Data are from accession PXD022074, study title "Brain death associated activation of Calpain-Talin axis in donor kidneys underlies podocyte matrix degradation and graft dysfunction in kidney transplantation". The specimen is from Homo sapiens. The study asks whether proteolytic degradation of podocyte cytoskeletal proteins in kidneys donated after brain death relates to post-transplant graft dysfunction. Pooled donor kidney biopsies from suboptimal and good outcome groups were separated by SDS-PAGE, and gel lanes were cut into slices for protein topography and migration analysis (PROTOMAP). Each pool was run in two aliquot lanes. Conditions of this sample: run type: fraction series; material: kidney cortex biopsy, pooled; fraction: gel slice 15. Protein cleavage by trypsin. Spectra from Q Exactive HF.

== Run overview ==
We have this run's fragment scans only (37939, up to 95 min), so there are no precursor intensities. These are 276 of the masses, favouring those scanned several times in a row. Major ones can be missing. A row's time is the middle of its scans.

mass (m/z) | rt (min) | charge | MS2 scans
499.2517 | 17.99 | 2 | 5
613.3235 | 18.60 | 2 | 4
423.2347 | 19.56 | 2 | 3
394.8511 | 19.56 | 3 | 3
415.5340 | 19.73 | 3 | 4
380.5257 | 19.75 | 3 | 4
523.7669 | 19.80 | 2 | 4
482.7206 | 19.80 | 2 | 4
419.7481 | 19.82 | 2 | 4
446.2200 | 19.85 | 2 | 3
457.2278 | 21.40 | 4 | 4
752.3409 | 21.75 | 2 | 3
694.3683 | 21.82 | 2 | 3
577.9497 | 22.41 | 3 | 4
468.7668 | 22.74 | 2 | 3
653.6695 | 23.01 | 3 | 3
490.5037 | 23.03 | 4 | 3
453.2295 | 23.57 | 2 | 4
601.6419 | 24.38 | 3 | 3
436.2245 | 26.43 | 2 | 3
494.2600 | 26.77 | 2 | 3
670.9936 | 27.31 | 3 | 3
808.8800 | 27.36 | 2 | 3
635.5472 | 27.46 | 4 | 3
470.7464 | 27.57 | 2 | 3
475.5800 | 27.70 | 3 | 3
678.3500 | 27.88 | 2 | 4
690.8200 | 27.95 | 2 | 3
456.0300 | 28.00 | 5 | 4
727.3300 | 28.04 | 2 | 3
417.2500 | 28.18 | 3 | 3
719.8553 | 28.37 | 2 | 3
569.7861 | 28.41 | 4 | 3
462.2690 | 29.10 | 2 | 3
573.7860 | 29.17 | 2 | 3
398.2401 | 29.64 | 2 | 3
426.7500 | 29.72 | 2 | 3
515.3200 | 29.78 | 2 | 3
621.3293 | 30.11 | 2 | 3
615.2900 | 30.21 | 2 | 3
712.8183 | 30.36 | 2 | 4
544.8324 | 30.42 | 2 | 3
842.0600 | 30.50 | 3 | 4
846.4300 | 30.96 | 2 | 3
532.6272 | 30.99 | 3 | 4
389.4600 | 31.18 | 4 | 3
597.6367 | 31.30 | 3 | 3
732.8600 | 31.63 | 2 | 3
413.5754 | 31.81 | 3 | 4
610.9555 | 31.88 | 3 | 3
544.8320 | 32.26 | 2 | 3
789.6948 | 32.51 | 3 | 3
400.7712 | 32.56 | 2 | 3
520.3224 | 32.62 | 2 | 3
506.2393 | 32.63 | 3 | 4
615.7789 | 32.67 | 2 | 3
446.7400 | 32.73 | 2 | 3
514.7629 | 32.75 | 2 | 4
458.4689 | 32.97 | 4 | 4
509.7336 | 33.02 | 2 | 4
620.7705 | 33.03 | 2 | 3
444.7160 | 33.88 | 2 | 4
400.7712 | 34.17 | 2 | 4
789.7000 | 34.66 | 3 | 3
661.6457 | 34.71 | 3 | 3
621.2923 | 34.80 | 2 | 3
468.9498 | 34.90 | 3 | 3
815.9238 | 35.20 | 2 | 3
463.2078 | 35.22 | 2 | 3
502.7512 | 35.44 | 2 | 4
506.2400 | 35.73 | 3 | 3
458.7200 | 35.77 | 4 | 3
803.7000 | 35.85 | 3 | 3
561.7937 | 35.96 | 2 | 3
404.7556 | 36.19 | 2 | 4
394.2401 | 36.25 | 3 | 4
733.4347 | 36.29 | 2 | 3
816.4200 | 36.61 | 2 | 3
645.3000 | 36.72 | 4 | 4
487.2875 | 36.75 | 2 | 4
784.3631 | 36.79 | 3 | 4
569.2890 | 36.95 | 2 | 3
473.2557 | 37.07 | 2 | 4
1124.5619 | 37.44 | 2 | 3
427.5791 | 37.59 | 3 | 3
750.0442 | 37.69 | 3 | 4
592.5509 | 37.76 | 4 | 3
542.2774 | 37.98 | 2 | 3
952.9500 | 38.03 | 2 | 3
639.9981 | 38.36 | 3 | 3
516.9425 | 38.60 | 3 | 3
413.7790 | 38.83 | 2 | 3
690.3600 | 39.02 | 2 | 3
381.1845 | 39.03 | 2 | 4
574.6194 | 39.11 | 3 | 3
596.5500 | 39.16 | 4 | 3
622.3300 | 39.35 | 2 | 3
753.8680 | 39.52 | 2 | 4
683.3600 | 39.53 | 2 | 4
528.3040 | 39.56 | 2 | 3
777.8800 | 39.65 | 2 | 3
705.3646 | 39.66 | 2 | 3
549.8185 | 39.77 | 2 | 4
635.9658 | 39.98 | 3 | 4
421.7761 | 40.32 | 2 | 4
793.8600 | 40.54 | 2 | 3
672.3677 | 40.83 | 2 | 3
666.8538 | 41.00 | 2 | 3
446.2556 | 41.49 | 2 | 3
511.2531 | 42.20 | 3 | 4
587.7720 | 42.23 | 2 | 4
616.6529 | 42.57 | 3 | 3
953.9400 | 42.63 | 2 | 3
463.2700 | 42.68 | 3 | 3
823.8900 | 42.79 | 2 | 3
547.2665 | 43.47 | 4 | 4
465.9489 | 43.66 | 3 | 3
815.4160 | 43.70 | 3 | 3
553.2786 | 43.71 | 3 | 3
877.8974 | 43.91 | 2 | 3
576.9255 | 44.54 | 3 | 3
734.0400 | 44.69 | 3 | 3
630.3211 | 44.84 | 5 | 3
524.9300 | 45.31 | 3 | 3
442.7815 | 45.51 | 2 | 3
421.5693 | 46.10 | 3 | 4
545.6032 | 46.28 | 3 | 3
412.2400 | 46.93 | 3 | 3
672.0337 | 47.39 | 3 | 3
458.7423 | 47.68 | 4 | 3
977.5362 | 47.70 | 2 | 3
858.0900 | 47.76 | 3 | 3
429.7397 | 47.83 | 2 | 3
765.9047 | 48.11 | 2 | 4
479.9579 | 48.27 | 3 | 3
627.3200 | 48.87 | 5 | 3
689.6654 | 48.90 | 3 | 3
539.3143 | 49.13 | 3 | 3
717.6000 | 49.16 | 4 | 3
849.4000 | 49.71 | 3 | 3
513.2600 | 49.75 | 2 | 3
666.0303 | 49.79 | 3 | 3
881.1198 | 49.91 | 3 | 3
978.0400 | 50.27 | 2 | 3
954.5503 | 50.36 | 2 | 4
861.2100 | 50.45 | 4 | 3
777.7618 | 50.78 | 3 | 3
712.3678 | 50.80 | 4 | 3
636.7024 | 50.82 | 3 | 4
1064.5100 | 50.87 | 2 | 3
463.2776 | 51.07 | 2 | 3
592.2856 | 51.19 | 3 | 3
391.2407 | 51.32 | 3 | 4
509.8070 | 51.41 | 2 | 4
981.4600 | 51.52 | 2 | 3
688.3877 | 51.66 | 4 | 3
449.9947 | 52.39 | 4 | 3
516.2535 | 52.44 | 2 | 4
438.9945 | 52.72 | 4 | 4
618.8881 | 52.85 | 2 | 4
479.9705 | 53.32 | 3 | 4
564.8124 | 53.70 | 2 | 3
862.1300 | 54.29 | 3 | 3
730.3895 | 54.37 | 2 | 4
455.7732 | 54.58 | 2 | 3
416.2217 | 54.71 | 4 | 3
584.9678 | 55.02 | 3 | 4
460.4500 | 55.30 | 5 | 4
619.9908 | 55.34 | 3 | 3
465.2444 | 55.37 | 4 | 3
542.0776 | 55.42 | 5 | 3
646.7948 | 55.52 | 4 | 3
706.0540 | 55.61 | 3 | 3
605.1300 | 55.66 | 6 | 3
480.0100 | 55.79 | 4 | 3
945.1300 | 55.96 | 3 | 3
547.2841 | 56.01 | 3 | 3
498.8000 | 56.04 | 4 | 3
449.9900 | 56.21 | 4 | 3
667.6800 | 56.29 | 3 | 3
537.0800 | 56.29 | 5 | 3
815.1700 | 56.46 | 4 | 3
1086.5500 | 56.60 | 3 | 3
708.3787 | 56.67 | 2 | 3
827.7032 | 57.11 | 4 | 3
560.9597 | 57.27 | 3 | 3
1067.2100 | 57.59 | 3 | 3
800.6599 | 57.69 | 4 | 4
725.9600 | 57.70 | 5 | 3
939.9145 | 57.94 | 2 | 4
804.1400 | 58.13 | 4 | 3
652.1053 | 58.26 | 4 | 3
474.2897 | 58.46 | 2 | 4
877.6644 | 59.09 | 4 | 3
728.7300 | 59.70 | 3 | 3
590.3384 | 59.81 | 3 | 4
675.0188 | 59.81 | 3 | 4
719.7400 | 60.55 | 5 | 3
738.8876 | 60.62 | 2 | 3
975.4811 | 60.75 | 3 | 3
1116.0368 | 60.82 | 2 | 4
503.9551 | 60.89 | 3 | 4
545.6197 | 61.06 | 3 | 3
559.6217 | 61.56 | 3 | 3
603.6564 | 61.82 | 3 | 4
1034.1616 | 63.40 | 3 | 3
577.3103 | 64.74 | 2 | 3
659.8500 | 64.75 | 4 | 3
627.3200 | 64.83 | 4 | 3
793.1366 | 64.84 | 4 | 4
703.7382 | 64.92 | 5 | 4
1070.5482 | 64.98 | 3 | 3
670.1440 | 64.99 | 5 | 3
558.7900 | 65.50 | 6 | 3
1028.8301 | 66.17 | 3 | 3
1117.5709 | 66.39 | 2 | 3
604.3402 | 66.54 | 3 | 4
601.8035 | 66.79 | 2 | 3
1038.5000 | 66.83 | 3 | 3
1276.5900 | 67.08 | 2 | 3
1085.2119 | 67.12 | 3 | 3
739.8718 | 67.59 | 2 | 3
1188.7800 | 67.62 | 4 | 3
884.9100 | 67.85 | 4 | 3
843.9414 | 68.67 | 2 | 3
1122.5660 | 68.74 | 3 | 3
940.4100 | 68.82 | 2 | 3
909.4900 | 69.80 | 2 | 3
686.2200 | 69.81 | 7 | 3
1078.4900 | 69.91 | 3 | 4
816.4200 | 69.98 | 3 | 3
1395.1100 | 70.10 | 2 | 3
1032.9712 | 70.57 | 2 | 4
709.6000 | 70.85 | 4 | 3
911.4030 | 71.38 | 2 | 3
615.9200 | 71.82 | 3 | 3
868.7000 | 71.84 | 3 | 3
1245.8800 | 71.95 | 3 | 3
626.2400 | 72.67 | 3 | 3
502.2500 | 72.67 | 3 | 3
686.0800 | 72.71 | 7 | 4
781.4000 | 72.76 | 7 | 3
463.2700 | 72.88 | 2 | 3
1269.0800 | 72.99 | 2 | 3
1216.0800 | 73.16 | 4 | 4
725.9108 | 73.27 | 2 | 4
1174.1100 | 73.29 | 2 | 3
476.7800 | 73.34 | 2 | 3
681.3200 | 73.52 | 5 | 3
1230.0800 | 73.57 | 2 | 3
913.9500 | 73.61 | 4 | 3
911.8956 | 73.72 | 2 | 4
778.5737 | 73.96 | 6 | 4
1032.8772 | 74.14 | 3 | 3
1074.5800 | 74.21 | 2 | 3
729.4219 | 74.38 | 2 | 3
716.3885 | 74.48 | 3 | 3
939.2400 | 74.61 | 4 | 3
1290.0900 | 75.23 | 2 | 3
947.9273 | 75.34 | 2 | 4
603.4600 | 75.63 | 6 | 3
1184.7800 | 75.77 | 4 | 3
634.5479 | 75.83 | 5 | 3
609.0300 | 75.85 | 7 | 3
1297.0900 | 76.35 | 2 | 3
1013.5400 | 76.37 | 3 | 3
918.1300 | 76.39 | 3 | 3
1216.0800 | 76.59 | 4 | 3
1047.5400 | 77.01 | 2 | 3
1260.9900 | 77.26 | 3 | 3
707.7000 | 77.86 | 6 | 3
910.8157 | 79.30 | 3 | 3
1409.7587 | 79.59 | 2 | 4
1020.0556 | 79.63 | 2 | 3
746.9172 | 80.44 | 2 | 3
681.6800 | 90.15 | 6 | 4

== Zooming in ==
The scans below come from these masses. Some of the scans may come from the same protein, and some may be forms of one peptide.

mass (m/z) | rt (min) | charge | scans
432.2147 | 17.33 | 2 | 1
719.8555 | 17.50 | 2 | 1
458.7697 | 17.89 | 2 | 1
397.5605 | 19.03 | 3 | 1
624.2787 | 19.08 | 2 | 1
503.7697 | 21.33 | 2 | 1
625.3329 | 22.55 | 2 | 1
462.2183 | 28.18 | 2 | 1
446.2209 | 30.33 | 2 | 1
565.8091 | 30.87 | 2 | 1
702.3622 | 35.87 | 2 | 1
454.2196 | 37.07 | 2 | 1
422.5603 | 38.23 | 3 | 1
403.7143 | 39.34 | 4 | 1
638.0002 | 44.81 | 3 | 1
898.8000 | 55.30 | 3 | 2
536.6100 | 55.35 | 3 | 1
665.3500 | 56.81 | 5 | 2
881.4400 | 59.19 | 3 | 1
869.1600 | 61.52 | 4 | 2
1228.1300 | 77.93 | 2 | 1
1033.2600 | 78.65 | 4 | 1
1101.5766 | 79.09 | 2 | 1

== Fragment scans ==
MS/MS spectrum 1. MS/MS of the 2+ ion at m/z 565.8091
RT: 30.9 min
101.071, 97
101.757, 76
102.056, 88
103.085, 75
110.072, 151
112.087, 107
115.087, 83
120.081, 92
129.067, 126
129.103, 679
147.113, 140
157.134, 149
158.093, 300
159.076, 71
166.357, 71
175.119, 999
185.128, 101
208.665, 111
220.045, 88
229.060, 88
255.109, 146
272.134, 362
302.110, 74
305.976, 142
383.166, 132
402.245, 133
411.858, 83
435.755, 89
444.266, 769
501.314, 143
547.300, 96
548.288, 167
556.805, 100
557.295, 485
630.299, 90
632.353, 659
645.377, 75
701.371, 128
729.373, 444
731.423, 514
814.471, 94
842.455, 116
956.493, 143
Peak assignments:
ion	m/z
y1 +R	175.119
y3 +LN	402.245
y4 +V	501.314
y5 +M	632.353
y6 +V	731.423
y7++ +R	444.266
b2 +AG	129.067
b6	630.299
b7 +V	729.373
b8 +L	842.455
b9 +N	956.493
y1-NH3	158.093
y2-NH3	272.134
y7-NH3++	435.755
b4-NH3	383.166
a2	101.071
a7	701.371
parent-H2O++	556.805
parent-NH3++	557.295
imm. R-NH3	112.087
Candidates, best first: {"AGDRVMVLNR": 0.99}

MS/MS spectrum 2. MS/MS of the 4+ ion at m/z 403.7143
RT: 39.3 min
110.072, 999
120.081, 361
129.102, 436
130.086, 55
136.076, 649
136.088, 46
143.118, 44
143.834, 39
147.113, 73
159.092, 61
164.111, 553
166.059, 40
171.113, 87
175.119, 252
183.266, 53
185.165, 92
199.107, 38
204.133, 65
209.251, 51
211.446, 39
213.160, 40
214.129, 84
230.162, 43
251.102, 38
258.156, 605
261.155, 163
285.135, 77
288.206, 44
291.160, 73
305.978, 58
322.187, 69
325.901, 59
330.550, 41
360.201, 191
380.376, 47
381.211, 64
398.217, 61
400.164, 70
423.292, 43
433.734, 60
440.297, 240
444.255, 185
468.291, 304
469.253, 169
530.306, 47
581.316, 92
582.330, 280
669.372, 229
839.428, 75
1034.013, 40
Peak assignments:
ion	m/z
y1 +K	147.113
y2 +G	204.133
y3 +G	261.155
y4 +H	398.217
y5 +A	469.253
y6 +L	582.330
y7++ +H	360.201
y8++ +F	433.734
b2 +RT	258.156
b4 +PL	468.291
y1-H2O	129.102
y1-NH3	130.086
a2	230.162
a4	440.297
int TP-CO	171.113
int TP	199.107
int FH	285.135
int HLA	322.187
int DFH	400.164
imm. H	110.072
imm. F	120.081
imm. Y	136.076
Candidates, best first: {"RTPLYDFHLAHGGK": 0.99}

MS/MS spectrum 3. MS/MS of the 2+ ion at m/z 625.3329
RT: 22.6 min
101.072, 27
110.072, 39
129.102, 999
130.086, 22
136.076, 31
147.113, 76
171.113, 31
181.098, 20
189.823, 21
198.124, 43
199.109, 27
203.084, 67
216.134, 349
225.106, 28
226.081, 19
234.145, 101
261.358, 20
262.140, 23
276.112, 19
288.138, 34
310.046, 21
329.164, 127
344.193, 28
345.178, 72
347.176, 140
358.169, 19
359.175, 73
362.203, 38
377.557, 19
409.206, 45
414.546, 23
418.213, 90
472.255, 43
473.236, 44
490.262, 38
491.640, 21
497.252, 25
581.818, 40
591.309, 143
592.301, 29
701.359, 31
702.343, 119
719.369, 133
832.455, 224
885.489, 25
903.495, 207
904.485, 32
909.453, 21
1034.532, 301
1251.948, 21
Peak assignments:
ion	m/z
y1 +K	147.113
y2 +S	234.145
y3 +Q	362.203
y4 +Q	490.262
y5 +T	591.309
y6 +Q	719.369
y7 +I	832.455
y8 +A	903.495
y9 +M	1034.532
y10++ +K	581.818
b2 +SK	216.134
b3 +M	347.176
b4 +A	418.213
y1-H2O	129.102
y1-NH3	130.086
y3-H2O	344.193
y3-NH3	345.178
y4-H2O	472.255
y4-NH3	473.236
y6-H2O	701.359
y6-NH3	702.343
y8-H2O	885.489
b2-H2O	198.124
b2-NH3	199.109
b3-H2O	329.164
int MA	203.084
imm. Q	101.072
Candidates, best first: {"SKMAIQTQQSK": 0.99}

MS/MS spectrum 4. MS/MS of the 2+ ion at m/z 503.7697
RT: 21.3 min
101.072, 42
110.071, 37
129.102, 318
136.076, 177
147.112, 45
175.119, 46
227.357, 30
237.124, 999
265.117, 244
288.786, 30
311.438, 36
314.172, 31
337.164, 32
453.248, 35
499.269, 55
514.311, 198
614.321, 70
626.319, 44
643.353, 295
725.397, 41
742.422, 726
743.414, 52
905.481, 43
Peak assignments:
ion	m/z
y1 +K	147.112
y4 +NRP	514.311
y5 +E	643.353
y6 +V	742.422
y7 +Y	905.481
y7++	453.248
b2 +TY	265.117
y1-H2O	129.102
y5-NH3	626.319
y6-NH3	725.397
a2	237.124
imm. Y	136.076
Candidates, best first: {"TYVENRPK": 0.99}

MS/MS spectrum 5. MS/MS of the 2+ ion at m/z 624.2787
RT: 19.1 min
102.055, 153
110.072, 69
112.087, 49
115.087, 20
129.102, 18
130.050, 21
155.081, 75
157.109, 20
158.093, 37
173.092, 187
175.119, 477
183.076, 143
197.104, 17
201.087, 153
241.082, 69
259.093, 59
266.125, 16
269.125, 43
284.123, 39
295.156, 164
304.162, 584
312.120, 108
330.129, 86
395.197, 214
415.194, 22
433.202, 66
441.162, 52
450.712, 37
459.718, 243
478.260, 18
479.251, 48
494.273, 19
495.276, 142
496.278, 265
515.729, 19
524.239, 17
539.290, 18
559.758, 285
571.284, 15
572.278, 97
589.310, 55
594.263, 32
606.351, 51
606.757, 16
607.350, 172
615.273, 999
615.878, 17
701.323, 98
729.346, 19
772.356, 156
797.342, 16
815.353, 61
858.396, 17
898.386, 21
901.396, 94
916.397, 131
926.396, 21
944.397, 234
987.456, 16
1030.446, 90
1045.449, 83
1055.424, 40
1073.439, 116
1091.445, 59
Peak assignments:
ion	m/z
y1 +R	175.119
y2 +E	304.162
y3 +E	433.202
y4 +R	589.310
y6++ +AE	395.197
y7++ +E	459.718
y8++ +E	524.239
y9++ +A	559.758
b2 +EA	201.087
b3 +E	330.129
b7	815.353
b8 +E	944.397
b9 +E	1073.439
y1-H2O	157.109
y1-NH3	158.093
y3-H2O	415.194
y4-NH3	572.278
y5-NH3	701.323
y6-NH3	772.356
y7-NH3	901.396
y7-H2O++	450.712
y8-NH3	1030.446
y8-NH3++	515.729
b2-H2O	183.076
b3-H2O	312.120
b4-H2O	441.162
b7-H2O	797.342
b9-H2O	1055.424
a1	102.055
a2	173.092
a8	916.397
a9	1045.449
parent-H2O++	615.273
int EE-H2O	241.082
int EE	259.093
imm. R-NH3	112.087
Candidates, best first: {"EAEEAEREER": 0.99}

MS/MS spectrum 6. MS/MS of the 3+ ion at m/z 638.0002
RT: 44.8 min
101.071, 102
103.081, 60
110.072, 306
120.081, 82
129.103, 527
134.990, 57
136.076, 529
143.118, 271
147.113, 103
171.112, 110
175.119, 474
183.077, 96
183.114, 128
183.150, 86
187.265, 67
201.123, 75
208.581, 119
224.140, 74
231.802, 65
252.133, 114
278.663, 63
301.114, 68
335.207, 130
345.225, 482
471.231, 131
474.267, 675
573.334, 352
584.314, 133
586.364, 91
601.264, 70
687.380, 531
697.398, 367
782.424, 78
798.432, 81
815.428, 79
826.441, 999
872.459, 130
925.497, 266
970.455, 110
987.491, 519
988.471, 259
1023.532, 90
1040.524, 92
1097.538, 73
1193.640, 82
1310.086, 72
Peak assignments:
ion	m/z
y1 +R	175.119
y3 +GL	345.225
y4 +E	474.267
y5 +V	573.334
y6 +N	687.380
y7 +Q	815.428
y8 +G	872.459
y9 +N[Deamidated]	987.491
b4	471.231
b5 +L	584.314
b6 +I	697.398
b7 +E	826.441
y9-NH3	970.455
b2-NH3	183.077
int GL-CO	143.118
int GL	171.112
int N[Deamidated]GQ	301.114
imm. Q	101.071
Candidates, best first: {"AQDRLIEVN[Deamidated]GQNVEGLR": 0.99}

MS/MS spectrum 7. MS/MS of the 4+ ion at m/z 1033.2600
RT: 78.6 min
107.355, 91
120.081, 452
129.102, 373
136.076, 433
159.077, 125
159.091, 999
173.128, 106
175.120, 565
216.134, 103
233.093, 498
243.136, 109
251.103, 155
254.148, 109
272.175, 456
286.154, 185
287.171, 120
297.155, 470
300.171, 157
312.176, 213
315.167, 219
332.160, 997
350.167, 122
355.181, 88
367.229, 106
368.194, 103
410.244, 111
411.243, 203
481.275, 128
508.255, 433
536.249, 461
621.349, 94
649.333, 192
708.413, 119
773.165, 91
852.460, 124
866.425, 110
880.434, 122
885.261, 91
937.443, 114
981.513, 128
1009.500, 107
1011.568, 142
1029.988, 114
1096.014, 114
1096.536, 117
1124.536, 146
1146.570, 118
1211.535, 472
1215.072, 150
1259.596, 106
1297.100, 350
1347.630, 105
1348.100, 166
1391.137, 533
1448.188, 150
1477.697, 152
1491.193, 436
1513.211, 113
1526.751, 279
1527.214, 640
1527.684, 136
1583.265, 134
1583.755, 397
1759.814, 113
Peak assignments:
ion	m/z
y1 +R	175.120
y2 +H	312.176
y3 +V	411.243
y8	852.460
y9 +E	981.513
y10 +D	1096.536
y11 +Y	1259.596
b2 +YS	251.103
b3 +V	350.167
b4 +W	536.249
b5 +I	649.333
b2-H2O	233.093
b3-H2O	332.160
a4	508.255
int IGGS	315.167
imm. F	120.081
imm. Y	136.076
imm. W	159.091
Candidates, best first: {"YSVWIGGSILASLSTFQQM[Oxidation]WITKQEYDEAGP[Oxidation]SIVHR": 0.25}

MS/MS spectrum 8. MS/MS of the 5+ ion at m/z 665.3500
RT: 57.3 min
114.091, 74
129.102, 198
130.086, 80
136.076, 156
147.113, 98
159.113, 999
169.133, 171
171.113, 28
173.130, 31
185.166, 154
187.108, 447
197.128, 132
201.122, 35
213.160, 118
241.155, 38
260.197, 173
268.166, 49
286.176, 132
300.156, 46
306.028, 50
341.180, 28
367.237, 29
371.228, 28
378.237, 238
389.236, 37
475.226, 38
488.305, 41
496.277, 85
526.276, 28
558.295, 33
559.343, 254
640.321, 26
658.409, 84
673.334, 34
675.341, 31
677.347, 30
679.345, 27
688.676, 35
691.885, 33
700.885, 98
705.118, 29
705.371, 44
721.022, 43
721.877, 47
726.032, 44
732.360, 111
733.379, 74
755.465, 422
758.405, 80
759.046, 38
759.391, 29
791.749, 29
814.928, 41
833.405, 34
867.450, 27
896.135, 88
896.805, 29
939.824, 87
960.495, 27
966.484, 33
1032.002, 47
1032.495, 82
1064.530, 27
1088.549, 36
Peak assignments: -
Candidates, best first: no peptide assigned

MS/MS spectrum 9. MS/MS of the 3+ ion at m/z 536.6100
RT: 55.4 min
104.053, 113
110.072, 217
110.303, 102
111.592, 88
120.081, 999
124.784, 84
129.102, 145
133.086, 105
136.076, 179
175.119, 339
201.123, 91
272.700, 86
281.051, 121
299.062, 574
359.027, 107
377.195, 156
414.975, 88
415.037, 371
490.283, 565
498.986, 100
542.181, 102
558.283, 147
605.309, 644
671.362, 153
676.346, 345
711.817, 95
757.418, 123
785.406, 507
Peak assignments:
ion	m/z
y1 +R	175.119
y3 +MA	377.195
y4 +L	490.283
y5 +D	605.309
y6 +A	676.346
b5	558.283
b6 +L	671.362
b7 +N	785.406
a7	757.418
imm. M	104.053
imm. F	120.081
Candidates, best first: {"LRAC[Carbamidomethyl]GLNFADLMAR": 0.99}

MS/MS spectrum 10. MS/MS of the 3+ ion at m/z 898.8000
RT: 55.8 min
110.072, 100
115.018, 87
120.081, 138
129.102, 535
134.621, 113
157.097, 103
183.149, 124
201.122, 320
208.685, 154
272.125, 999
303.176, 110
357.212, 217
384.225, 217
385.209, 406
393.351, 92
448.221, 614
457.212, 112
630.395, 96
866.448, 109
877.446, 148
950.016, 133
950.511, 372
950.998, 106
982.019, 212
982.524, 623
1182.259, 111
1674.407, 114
Peak assignments:
ion	m/z
y4	448.221
y19++	982.019
b2 +GV	157.097
b3 +D	272.125
b4 +I	385.209
y4-CH4SO	384.225
y19-CH4SO++	950.016
a2	129.102
a4	357.212
int MDPL	457.212
y19-CH4SO++ 13C	950.511
y19++ 13C	982.524
Candidates, best first: {"GVDIVMDPLGGSDTAKGYNLLKPM[Oxidation]GK as its M+2 isotope": 0.45, "GVDIVMDPLGGSDTAKGYN[Deamidated]LLKPM[Oxidation]GK as its M+1 isotope": 0.15}
A deamidated peptide is hard to tell from a heavier isotope of the unmodified one.

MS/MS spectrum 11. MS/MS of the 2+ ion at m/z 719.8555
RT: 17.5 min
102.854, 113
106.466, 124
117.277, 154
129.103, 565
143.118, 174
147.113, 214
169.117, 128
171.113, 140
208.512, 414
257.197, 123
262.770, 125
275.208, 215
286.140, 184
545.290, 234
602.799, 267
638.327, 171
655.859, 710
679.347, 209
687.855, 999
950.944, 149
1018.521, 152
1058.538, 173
Peak assignments:
ion	m/z
y1 +K	147.113
y2 +K	275.208
y5 +M[Oxidation]QE	679.347
b2 +VA	171.113
b3 +D	286.140
y1-H2O	129.103
y2-H2O	257.197
a2	143.118
parent-CH4SO++	687.855
Candidates, best first: {"VADAM[Oxidation]KQM[Oxidation]QEKK": 0.90}

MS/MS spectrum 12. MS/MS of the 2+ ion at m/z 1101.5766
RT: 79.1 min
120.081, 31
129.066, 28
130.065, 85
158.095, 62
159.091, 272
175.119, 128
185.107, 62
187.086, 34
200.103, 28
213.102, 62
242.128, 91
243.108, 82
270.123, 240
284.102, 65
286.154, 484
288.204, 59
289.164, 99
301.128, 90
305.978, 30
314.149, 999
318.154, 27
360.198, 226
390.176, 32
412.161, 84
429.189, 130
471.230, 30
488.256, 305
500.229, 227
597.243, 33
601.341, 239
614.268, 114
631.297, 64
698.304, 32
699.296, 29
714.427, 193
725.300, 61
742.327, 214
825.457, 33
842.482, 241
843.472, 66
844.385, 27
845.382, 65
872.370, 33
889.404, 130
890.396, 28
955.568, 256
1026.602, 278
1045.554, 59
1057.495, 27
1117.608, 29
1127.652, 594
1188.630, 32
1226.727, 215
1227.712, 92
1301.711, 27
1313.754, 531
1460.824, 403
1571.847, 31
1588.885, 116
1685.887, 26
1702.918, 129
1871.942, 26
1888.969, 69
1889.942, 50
Peak assignments:
ion	m/z
y1 +R	175.119
y2 +N	289.164
y3 +A	360.198
y4 +Q	488.256
y5 +L	601.341
y6 +L	714.427
y7 +Q	842.482
y8 +L	955.568
y9 +A	1026.602
y10 +T	1127.652
y11 +V	1226.727
y12 +S	1313.754
y13 +F	1460.824
y14 +Q	1588.885
y15 +N	1702.918
b2 +[Delta:H(2)C(2)]-TW	314.149
b3 +W	500.229
b4 +N	614.268
b5 +Q	742.327
b6 +F	889.404
y1-NH3	158.095
y4-NH3	471.230
y7-NH3	825.457
y14-NH3	1571.847
y15-NH3	1685.887
b4-NH3	597.243
b5-NH3	725.300
b6-NH3	872.370
b8-H2O	1057.495
a2	286.154
int QA	200.103
int NQ	243.108
int WN	301.128
int NQF	390.176
int WNQ	429.189
imm. F	120.081
imm. W	159.091
Candidates, best first: {"[Delta:H(2)C(2)]-TWWNQFSVTALQLLQANR": 0.65}

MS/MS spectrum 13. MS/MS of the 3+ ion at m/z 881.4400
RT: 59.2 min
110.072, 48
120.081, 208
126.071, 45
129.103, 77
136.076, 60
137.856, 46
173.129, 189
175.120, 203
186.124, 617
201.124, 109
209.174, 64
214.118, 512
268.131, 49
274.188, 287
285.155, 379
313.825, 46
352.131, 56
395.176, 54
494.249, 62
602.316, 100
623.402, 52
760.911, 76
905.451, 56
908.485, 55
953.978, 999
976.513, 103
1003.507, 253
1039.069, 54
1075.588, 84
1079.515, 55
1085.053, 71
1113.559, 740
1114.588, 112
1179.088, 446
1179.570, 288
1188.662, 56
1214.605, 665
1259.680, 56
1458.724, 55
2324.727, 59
Peak assignments:
ion	m/z
y1 +R	175.120
y2 +V	274.188
y13++	760.911
y15++ +C[Carbamidomethyl]E	905.451
y16++ +P	953.978
y17++ +V	1003.507
y18++ +Y	1085.053
y19++ +G	1113.559
y20++ +M	1179.088
y21++ +A	1214.605
b2 +NV	214.118
b3 +A	285.155
b3-NH3	268.131
a2	186.124
int MGY	352.131
imm. Y	136.076
Candidates, best first: {"NVAMGYVPC[Carbamidomethyl]EYSRPGTMLLVEVR as its M+1 isotope": 0.90}

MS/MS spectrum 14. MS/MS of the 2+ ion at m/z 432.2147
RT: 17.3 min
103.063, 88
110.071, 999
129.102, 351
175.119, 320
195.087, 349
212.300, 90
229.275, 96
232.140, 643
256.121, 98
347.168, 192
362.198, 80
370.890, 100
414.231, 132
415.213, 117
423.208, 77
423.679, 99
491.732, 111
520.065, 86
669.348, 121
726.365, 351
Peak assignments:
ion	m/z
y1 +R	175.119
y2 +G	232.140
y3 +N[Deamidated]	347.168
y6 +GHK	669.348
y7 +G	726.365
b2 +HG	195.087
parent-H2O++	423.208
imm. H	110.071
Candidates, best first: {"HGGHKN[Deamidated]GR": 0.99}

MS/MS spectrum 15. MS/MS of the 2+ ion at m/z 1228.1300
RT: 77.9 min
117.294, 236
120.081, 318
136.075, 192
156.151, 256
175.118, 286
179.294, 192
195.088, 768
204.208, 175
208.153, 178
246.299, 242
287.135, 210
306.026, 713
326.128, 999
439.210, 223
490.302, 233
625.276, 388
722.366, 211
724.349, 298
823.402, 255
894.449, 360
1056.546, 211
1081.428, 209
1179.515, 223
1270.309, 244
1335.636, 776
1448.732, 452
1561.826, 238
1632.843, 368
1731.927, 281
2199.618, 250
Peak assignments:
ion	m/z
y1 +R	175.118
y12	1335.636
y13 +I	1448.732
y14 +I	1561.826
y15 +A	1632.843
y16 +V	1731.927
b2 +GH	195.088
b3 +M	326.128
b4 +L	439.210
b6 +AD	625.276
b7 +V	724.349
b8 +V	823.402
b9 +A	894.449
int GTQ	287.135
imm. F	120.081
Candidates, best first: {"GHMLADVVAIIGTQDIVFGEVDR": 0.90}

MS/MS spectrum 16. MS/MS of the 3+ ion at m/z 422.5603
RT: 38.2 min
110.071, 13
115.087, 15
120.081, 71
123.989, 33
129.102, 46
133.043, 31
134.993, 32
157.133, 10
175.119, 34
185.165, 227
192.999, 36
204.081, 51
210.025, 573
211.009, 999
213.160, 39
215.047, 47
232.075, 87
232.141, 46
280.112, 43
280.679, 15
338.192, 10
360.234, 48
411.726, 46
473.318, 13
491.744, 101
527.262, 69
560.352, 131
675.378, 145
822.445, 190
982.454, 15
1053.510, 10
Peak assignments:
ion	m/z
y1 +R	175.119
y2 +G	232.141
y3 +K	360.234
y4 +L	473.318
y5 +S	560.352
y5++	280.679
y6 +D	675.378
y6++	338.192
y7 +F	822.445
y7++	411.726
y8++ +C[Carbamidomethyl]	491.744
y9 +A	1053.510
y9++	527.262
b2 +VI	213.160
a2	185.165
imm. F	120.081
imm. C(cam)	133.043
Candidates, best first: {"VIAC[Carbamidomethyl]FDSLKGR": 0.99}

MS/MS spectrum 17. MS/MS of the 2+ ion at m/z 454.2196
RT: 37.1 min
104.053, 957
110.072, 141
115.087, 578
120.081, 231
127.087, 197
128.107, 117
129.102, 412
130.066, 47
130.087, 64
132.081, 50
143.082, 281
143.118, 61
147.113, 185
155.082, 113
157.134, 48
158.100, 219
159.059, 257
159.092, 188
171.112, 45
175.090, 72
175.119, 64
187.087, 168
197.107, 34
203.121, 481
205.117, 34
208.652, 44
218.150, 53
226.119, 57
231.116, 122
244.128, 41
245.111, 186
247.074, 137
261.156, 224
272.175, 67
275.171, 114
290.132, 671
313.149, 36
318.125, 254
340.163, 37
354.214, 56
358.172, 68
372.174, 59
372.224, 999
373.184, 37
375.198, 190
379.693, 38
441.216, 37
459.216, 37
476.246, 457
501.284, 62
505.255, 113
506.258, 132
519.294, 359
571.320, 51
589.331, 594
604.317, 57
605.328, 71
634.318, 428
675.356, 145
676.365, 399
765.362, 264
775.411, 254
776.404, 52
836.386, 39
Peak assignments:
ion	m/z
y1 +K	147.113
y2 +A	218.150
y3 +G	275.171
y4 +P	372.224
y5 +F	519.294
y6 +D	634.318
y7 +M	765.362
b2 +AA	143.082
y1-H2O	129.102
y1-NH3	130.087
y4-H2O	354.214
a2	115.087
int PGA	226.119
int FPGA	373.184
imm. M	104.053
imm. F	120.081
Candidates, best first: {"AAMDFPGAK": 0.99}
Probable co-eluting peptide: MWITNGGK (2+), giving y3 261.156, b2 318.125, y4 375.198, y5 476.246, y6 589.331, y7 775.411

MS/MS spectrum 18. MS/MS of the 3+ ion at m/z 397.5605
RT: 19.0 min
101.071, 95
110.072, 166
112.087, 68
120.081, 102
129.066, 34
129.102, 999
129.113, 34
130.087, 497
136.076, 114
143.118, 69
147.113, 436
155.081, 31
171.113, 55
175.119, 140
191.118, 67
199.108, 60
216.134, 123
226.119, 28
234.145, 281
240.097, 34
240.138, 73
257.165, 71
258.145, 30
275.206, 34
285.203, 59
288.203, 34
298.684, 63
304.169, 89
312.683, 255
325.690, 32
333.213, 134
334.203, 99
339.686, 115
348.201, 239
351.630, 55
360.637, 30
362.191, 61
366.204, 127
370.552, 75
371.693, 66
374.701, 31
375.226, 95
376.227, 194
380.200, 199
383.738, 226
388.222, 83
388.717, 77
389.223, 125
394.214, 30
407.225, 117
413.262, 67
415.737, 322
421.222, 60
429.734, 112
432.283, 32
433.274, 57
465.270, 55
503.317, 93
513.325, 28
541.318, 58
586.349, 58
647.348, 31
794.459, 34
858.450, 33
Peak assignments:
ion	m/z
y1 +K	147.113
y2 +S	234.145
y3 +V	333.213
y4 +V	432.283
y5 +A	503.317
b2 +RK	285.203
b3 +Q	413.262
b4 +Q	541.318
b6++ +M[Oxidation]A	380.200
b7++ +V	429.734
y1-H2O	129.102
y1-NH3	130.087
y2-H2O	216.134
b7-CH4SO	794.459
b7-NH3++	421.222
a1	129.113
a4	513.325
parent-CH4SO+++	376.227
imm. Q	101.071
imm. R-NH3	112.087
Candidates, best first: {"RKQQM[Oxidation]AVVSK": 0.99}

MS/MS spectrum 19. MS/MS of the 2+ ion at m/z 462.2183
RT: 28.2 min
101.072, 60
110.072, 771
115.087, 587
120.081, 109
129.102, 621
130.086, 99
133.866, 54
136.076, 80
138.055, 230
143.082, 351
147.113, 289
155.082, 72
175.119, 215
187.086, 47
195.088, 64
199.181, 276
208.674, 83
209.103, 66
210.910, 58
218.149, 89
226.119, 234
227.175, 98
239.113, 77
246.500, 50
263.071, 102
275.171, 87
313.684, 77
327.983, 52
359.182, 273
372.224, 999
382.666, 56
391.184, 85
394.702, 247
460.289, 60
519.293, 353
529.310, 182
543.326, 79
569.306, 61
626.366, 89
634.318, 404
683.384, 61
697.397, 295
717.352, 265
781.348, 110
Compared with scan 17, this peptide measures about 16.00 Da heavier. Recurring here: scan 17's b2, y1, y2, y3, y4, y5 and y6. Shifted by that mass: scan 17's y7 to 781.348.
Peak assignments:
ion	m/z
y1 +K	147.113
y2 +A	218.149
y3 +G	275.171
y4 +P	372.224
y5 +F	519.293
y6 +D	634.318
y7 +M[Oxidation]	781.348
y7++	391.184
b2 +AA	143.082
y1-H2O	129.102
y1-NH3	130.086
y7-CH4SO	717.352
y7-CH4SO++	359.182
y7-NH3++	382.666
b3-CH4SO	226.119
a2	115.087
int PG	155.082
int M[Oxidation]D	263.071
imm. F	120.081
Candidates, best first: {"AAM[Oxidation]DFPGAK": 0.99}

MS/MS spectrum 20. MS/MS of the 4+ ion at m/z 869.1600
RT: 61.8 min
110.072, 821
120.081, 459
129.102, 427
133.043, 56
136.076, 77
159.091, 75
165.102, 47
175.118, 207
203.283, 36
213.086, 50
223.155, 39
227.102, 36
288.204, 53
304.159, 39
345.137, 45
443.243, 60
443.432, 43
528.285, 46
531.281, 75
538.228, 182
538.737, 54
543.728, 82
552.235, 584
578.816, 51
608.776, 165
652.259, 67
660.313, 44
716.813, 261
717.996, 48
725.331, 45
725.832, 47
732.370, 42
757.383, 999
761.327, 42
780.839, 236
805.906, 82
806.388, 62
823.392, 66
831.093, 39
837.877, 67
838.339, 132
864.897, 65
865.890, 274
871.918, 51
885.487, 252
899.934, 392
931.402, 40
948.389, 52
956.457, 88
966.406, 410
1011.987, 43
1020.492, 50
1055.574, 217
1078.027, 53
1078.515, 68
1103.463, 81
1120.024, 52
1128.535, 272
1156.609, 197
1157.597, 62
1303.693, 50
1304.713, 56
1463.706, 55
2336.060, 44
Peak assignments: -
Candidates, best first: no peptide assigned

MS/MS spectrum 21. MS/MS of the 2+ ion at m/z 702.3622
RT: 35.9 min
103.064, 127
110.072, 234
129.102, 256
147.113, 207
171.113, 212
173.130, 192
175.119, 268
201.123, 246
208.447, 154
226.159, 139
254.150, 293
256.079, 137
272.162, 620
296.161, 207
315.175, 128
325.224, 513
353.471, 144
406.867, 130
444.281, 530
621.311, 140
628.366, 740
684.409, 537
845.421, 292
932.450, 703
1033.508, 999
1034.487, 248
Peak assignments:
ion	m/z
y1 +K	147.113
y4 +PSL	444.281
y6 +PS	628.366
y8 +GC[Carbamidomethyl]	845.421
y9 +S	932.450
y10 +T	1033.508
b2 +IG	171.113
b3 +T	272.162
y1-H2O	129.102
b3-H2O	254.150
int TV-CO	173.130
int TV	201.123
Candidates, best first: {"IGTVTSGC[Carbamidomethyl]PSPSLK": 0.99}

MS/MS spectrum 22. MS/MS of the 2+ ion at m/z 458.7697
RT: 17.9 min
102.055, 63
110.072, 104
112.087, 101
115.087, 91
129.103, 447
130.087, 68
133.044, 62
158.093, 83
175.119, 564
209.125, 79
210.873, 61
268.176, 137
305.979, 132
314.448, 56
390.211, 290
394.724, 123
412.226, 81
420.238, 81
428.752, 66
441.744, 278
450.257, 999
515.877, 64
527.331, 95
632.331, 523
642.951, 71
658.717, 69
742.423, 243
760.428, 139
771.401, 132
Peak assignments:
ion	m/z
y1 +R	175.119
y3 +SQ	390.211
y5 +LE	632.331
y6++ +R	394.724
b4	527.331
b6 +SQ	742.423
y1-NH3	158.093
b2-NH3	268.176
parent-NH3++	450.257
imm. E	102.055
imm. R-NH3	112.087
Candidates, best first: {"KRLESQR": 0.98}

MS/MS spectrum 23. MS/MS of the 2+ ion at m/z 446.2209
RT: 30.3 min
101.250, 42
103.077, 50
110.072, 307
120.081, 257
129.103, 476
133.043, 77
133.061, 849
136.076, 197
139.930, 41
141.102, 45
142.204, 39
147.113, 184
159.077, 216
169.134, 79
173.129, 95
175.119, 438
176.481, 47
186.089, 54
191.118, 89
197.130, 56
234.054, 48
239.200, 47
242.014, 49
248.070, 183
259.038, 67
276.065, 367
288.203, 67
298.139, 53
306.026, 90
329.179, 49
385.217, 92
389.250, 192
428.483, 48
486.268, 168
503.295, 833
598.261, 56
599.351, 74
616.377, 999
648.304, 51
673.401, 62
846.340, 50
Peak assignments:
ion	m/z
y1 +R	175.119
y2 +I	288.203
y3 +T	389.250
y4 +N	503.295
y5 +I	616.377
b2 +DC[Carbamidomethyl]	276.065
y4-NH3	486.268
y5-NH3	599.351
a2	248.070
imm. C(cam)	133.043
Candidates, best first: {"DC[Carbamidomethyl]INTIR": 0.99}

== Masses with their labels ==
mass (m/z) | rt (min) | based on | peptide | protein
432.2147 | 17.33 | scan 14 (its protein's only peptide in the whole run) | HGGHKN[Deamidated]GR | ASPH (rests on one peptide)
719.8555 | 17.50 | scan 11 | VADAM[Oxidation]KQM[Oxidation]QEKK | VAT1
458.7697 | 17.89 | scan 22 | KRLESQR | DDRGK1
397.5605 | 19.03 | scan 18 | RKQQM[Oxidation]AVVSK | AMT
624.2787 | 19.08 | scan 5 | EAEEAEREER | DDRGK1
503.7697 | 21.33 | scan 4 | TYVENRPK | MAPK8
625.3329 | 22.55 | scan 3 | SKMAIQTQQSK | TOMM40
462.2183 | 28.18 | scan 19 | AAM[Oxidation]DFPGAK | AMT
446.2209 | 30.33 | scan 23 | DC[Carbamidomethyl]INTIR | SLC25A46
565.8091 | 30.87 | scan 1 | AGDRVMVLNR | VAT1
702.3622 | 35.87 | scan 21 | IGTVTSGC[Carbamidomethyl]PSPSLK | AMT
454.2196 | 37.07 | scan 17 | AAMDFPGAK | AMT
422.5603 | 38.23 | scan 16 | VIAC[Carbamidomethyl]FDSLKGR | MBNL1 (or a close relative)
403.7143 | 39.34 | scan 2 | RTPLYDFHLAHGGK | AMT
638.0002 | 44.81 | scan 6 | AQDRLIEVN[Deamidated]GQNVEGLR | NHERF2
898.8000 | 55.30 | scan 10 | GVDIVMDPLGGSDTAKGYNLLKPM[Oxidation]GK as its M+2 isotope (only a guess) | VAT1, if the peptide is right
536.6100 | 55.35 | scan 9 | LRAC[Carbamidomethyl]GLNFADLMAR | VAT1
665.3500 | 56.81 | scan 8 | not assigned | -
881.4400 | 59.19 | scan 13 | NVAMGYVPC[Carbamidomethyl]EYSRPGTMLLVEVR as its M+1 isotope | AMT
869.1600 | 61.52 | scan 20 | not assigned | -
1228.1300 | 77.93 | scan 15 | GHMLADVVAIIGTQDIVFGEVDR | NDUFS2
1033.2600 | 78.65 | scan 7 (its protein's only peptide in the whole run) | YSVWIGGSILASLSTFQQM[Oxidation]WITKQEYDEAGP[Oxidation]SIVHR (only a guess) | ACTA1, if the peptide is right (rests on one peptide)
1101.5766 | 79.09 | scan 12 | [Delta:H(2)C(2)]-TWWNQFSVTALQLLQANR (uncertain) | VAT1, if the peptide is right

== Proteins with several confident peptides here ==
- Scans 1, 9 and 11: 3 peptides of Synaptic vesicle membrane protein VAT-1 homolog (VAT1, Q99536). These scans cover residues 83-96, 130-139 and 367-378 of its 393 residues. Scans 10 and 12 may belong here too.
- Scans 2, 13, 17, 18, 19 and 21: 5 peptides of Aminomethyltransferase, mitochondrial (AMT, P48728). These scans cover residues 35-48, 298-306, 344-357 and 359-391 of its 403 residues.
- Scans 5 and 22: 2 peptides of DDRGK domain-containing protein 1 (DDRGK1, Q96HY6). These scans cover residues 136-152 of its 314 residues.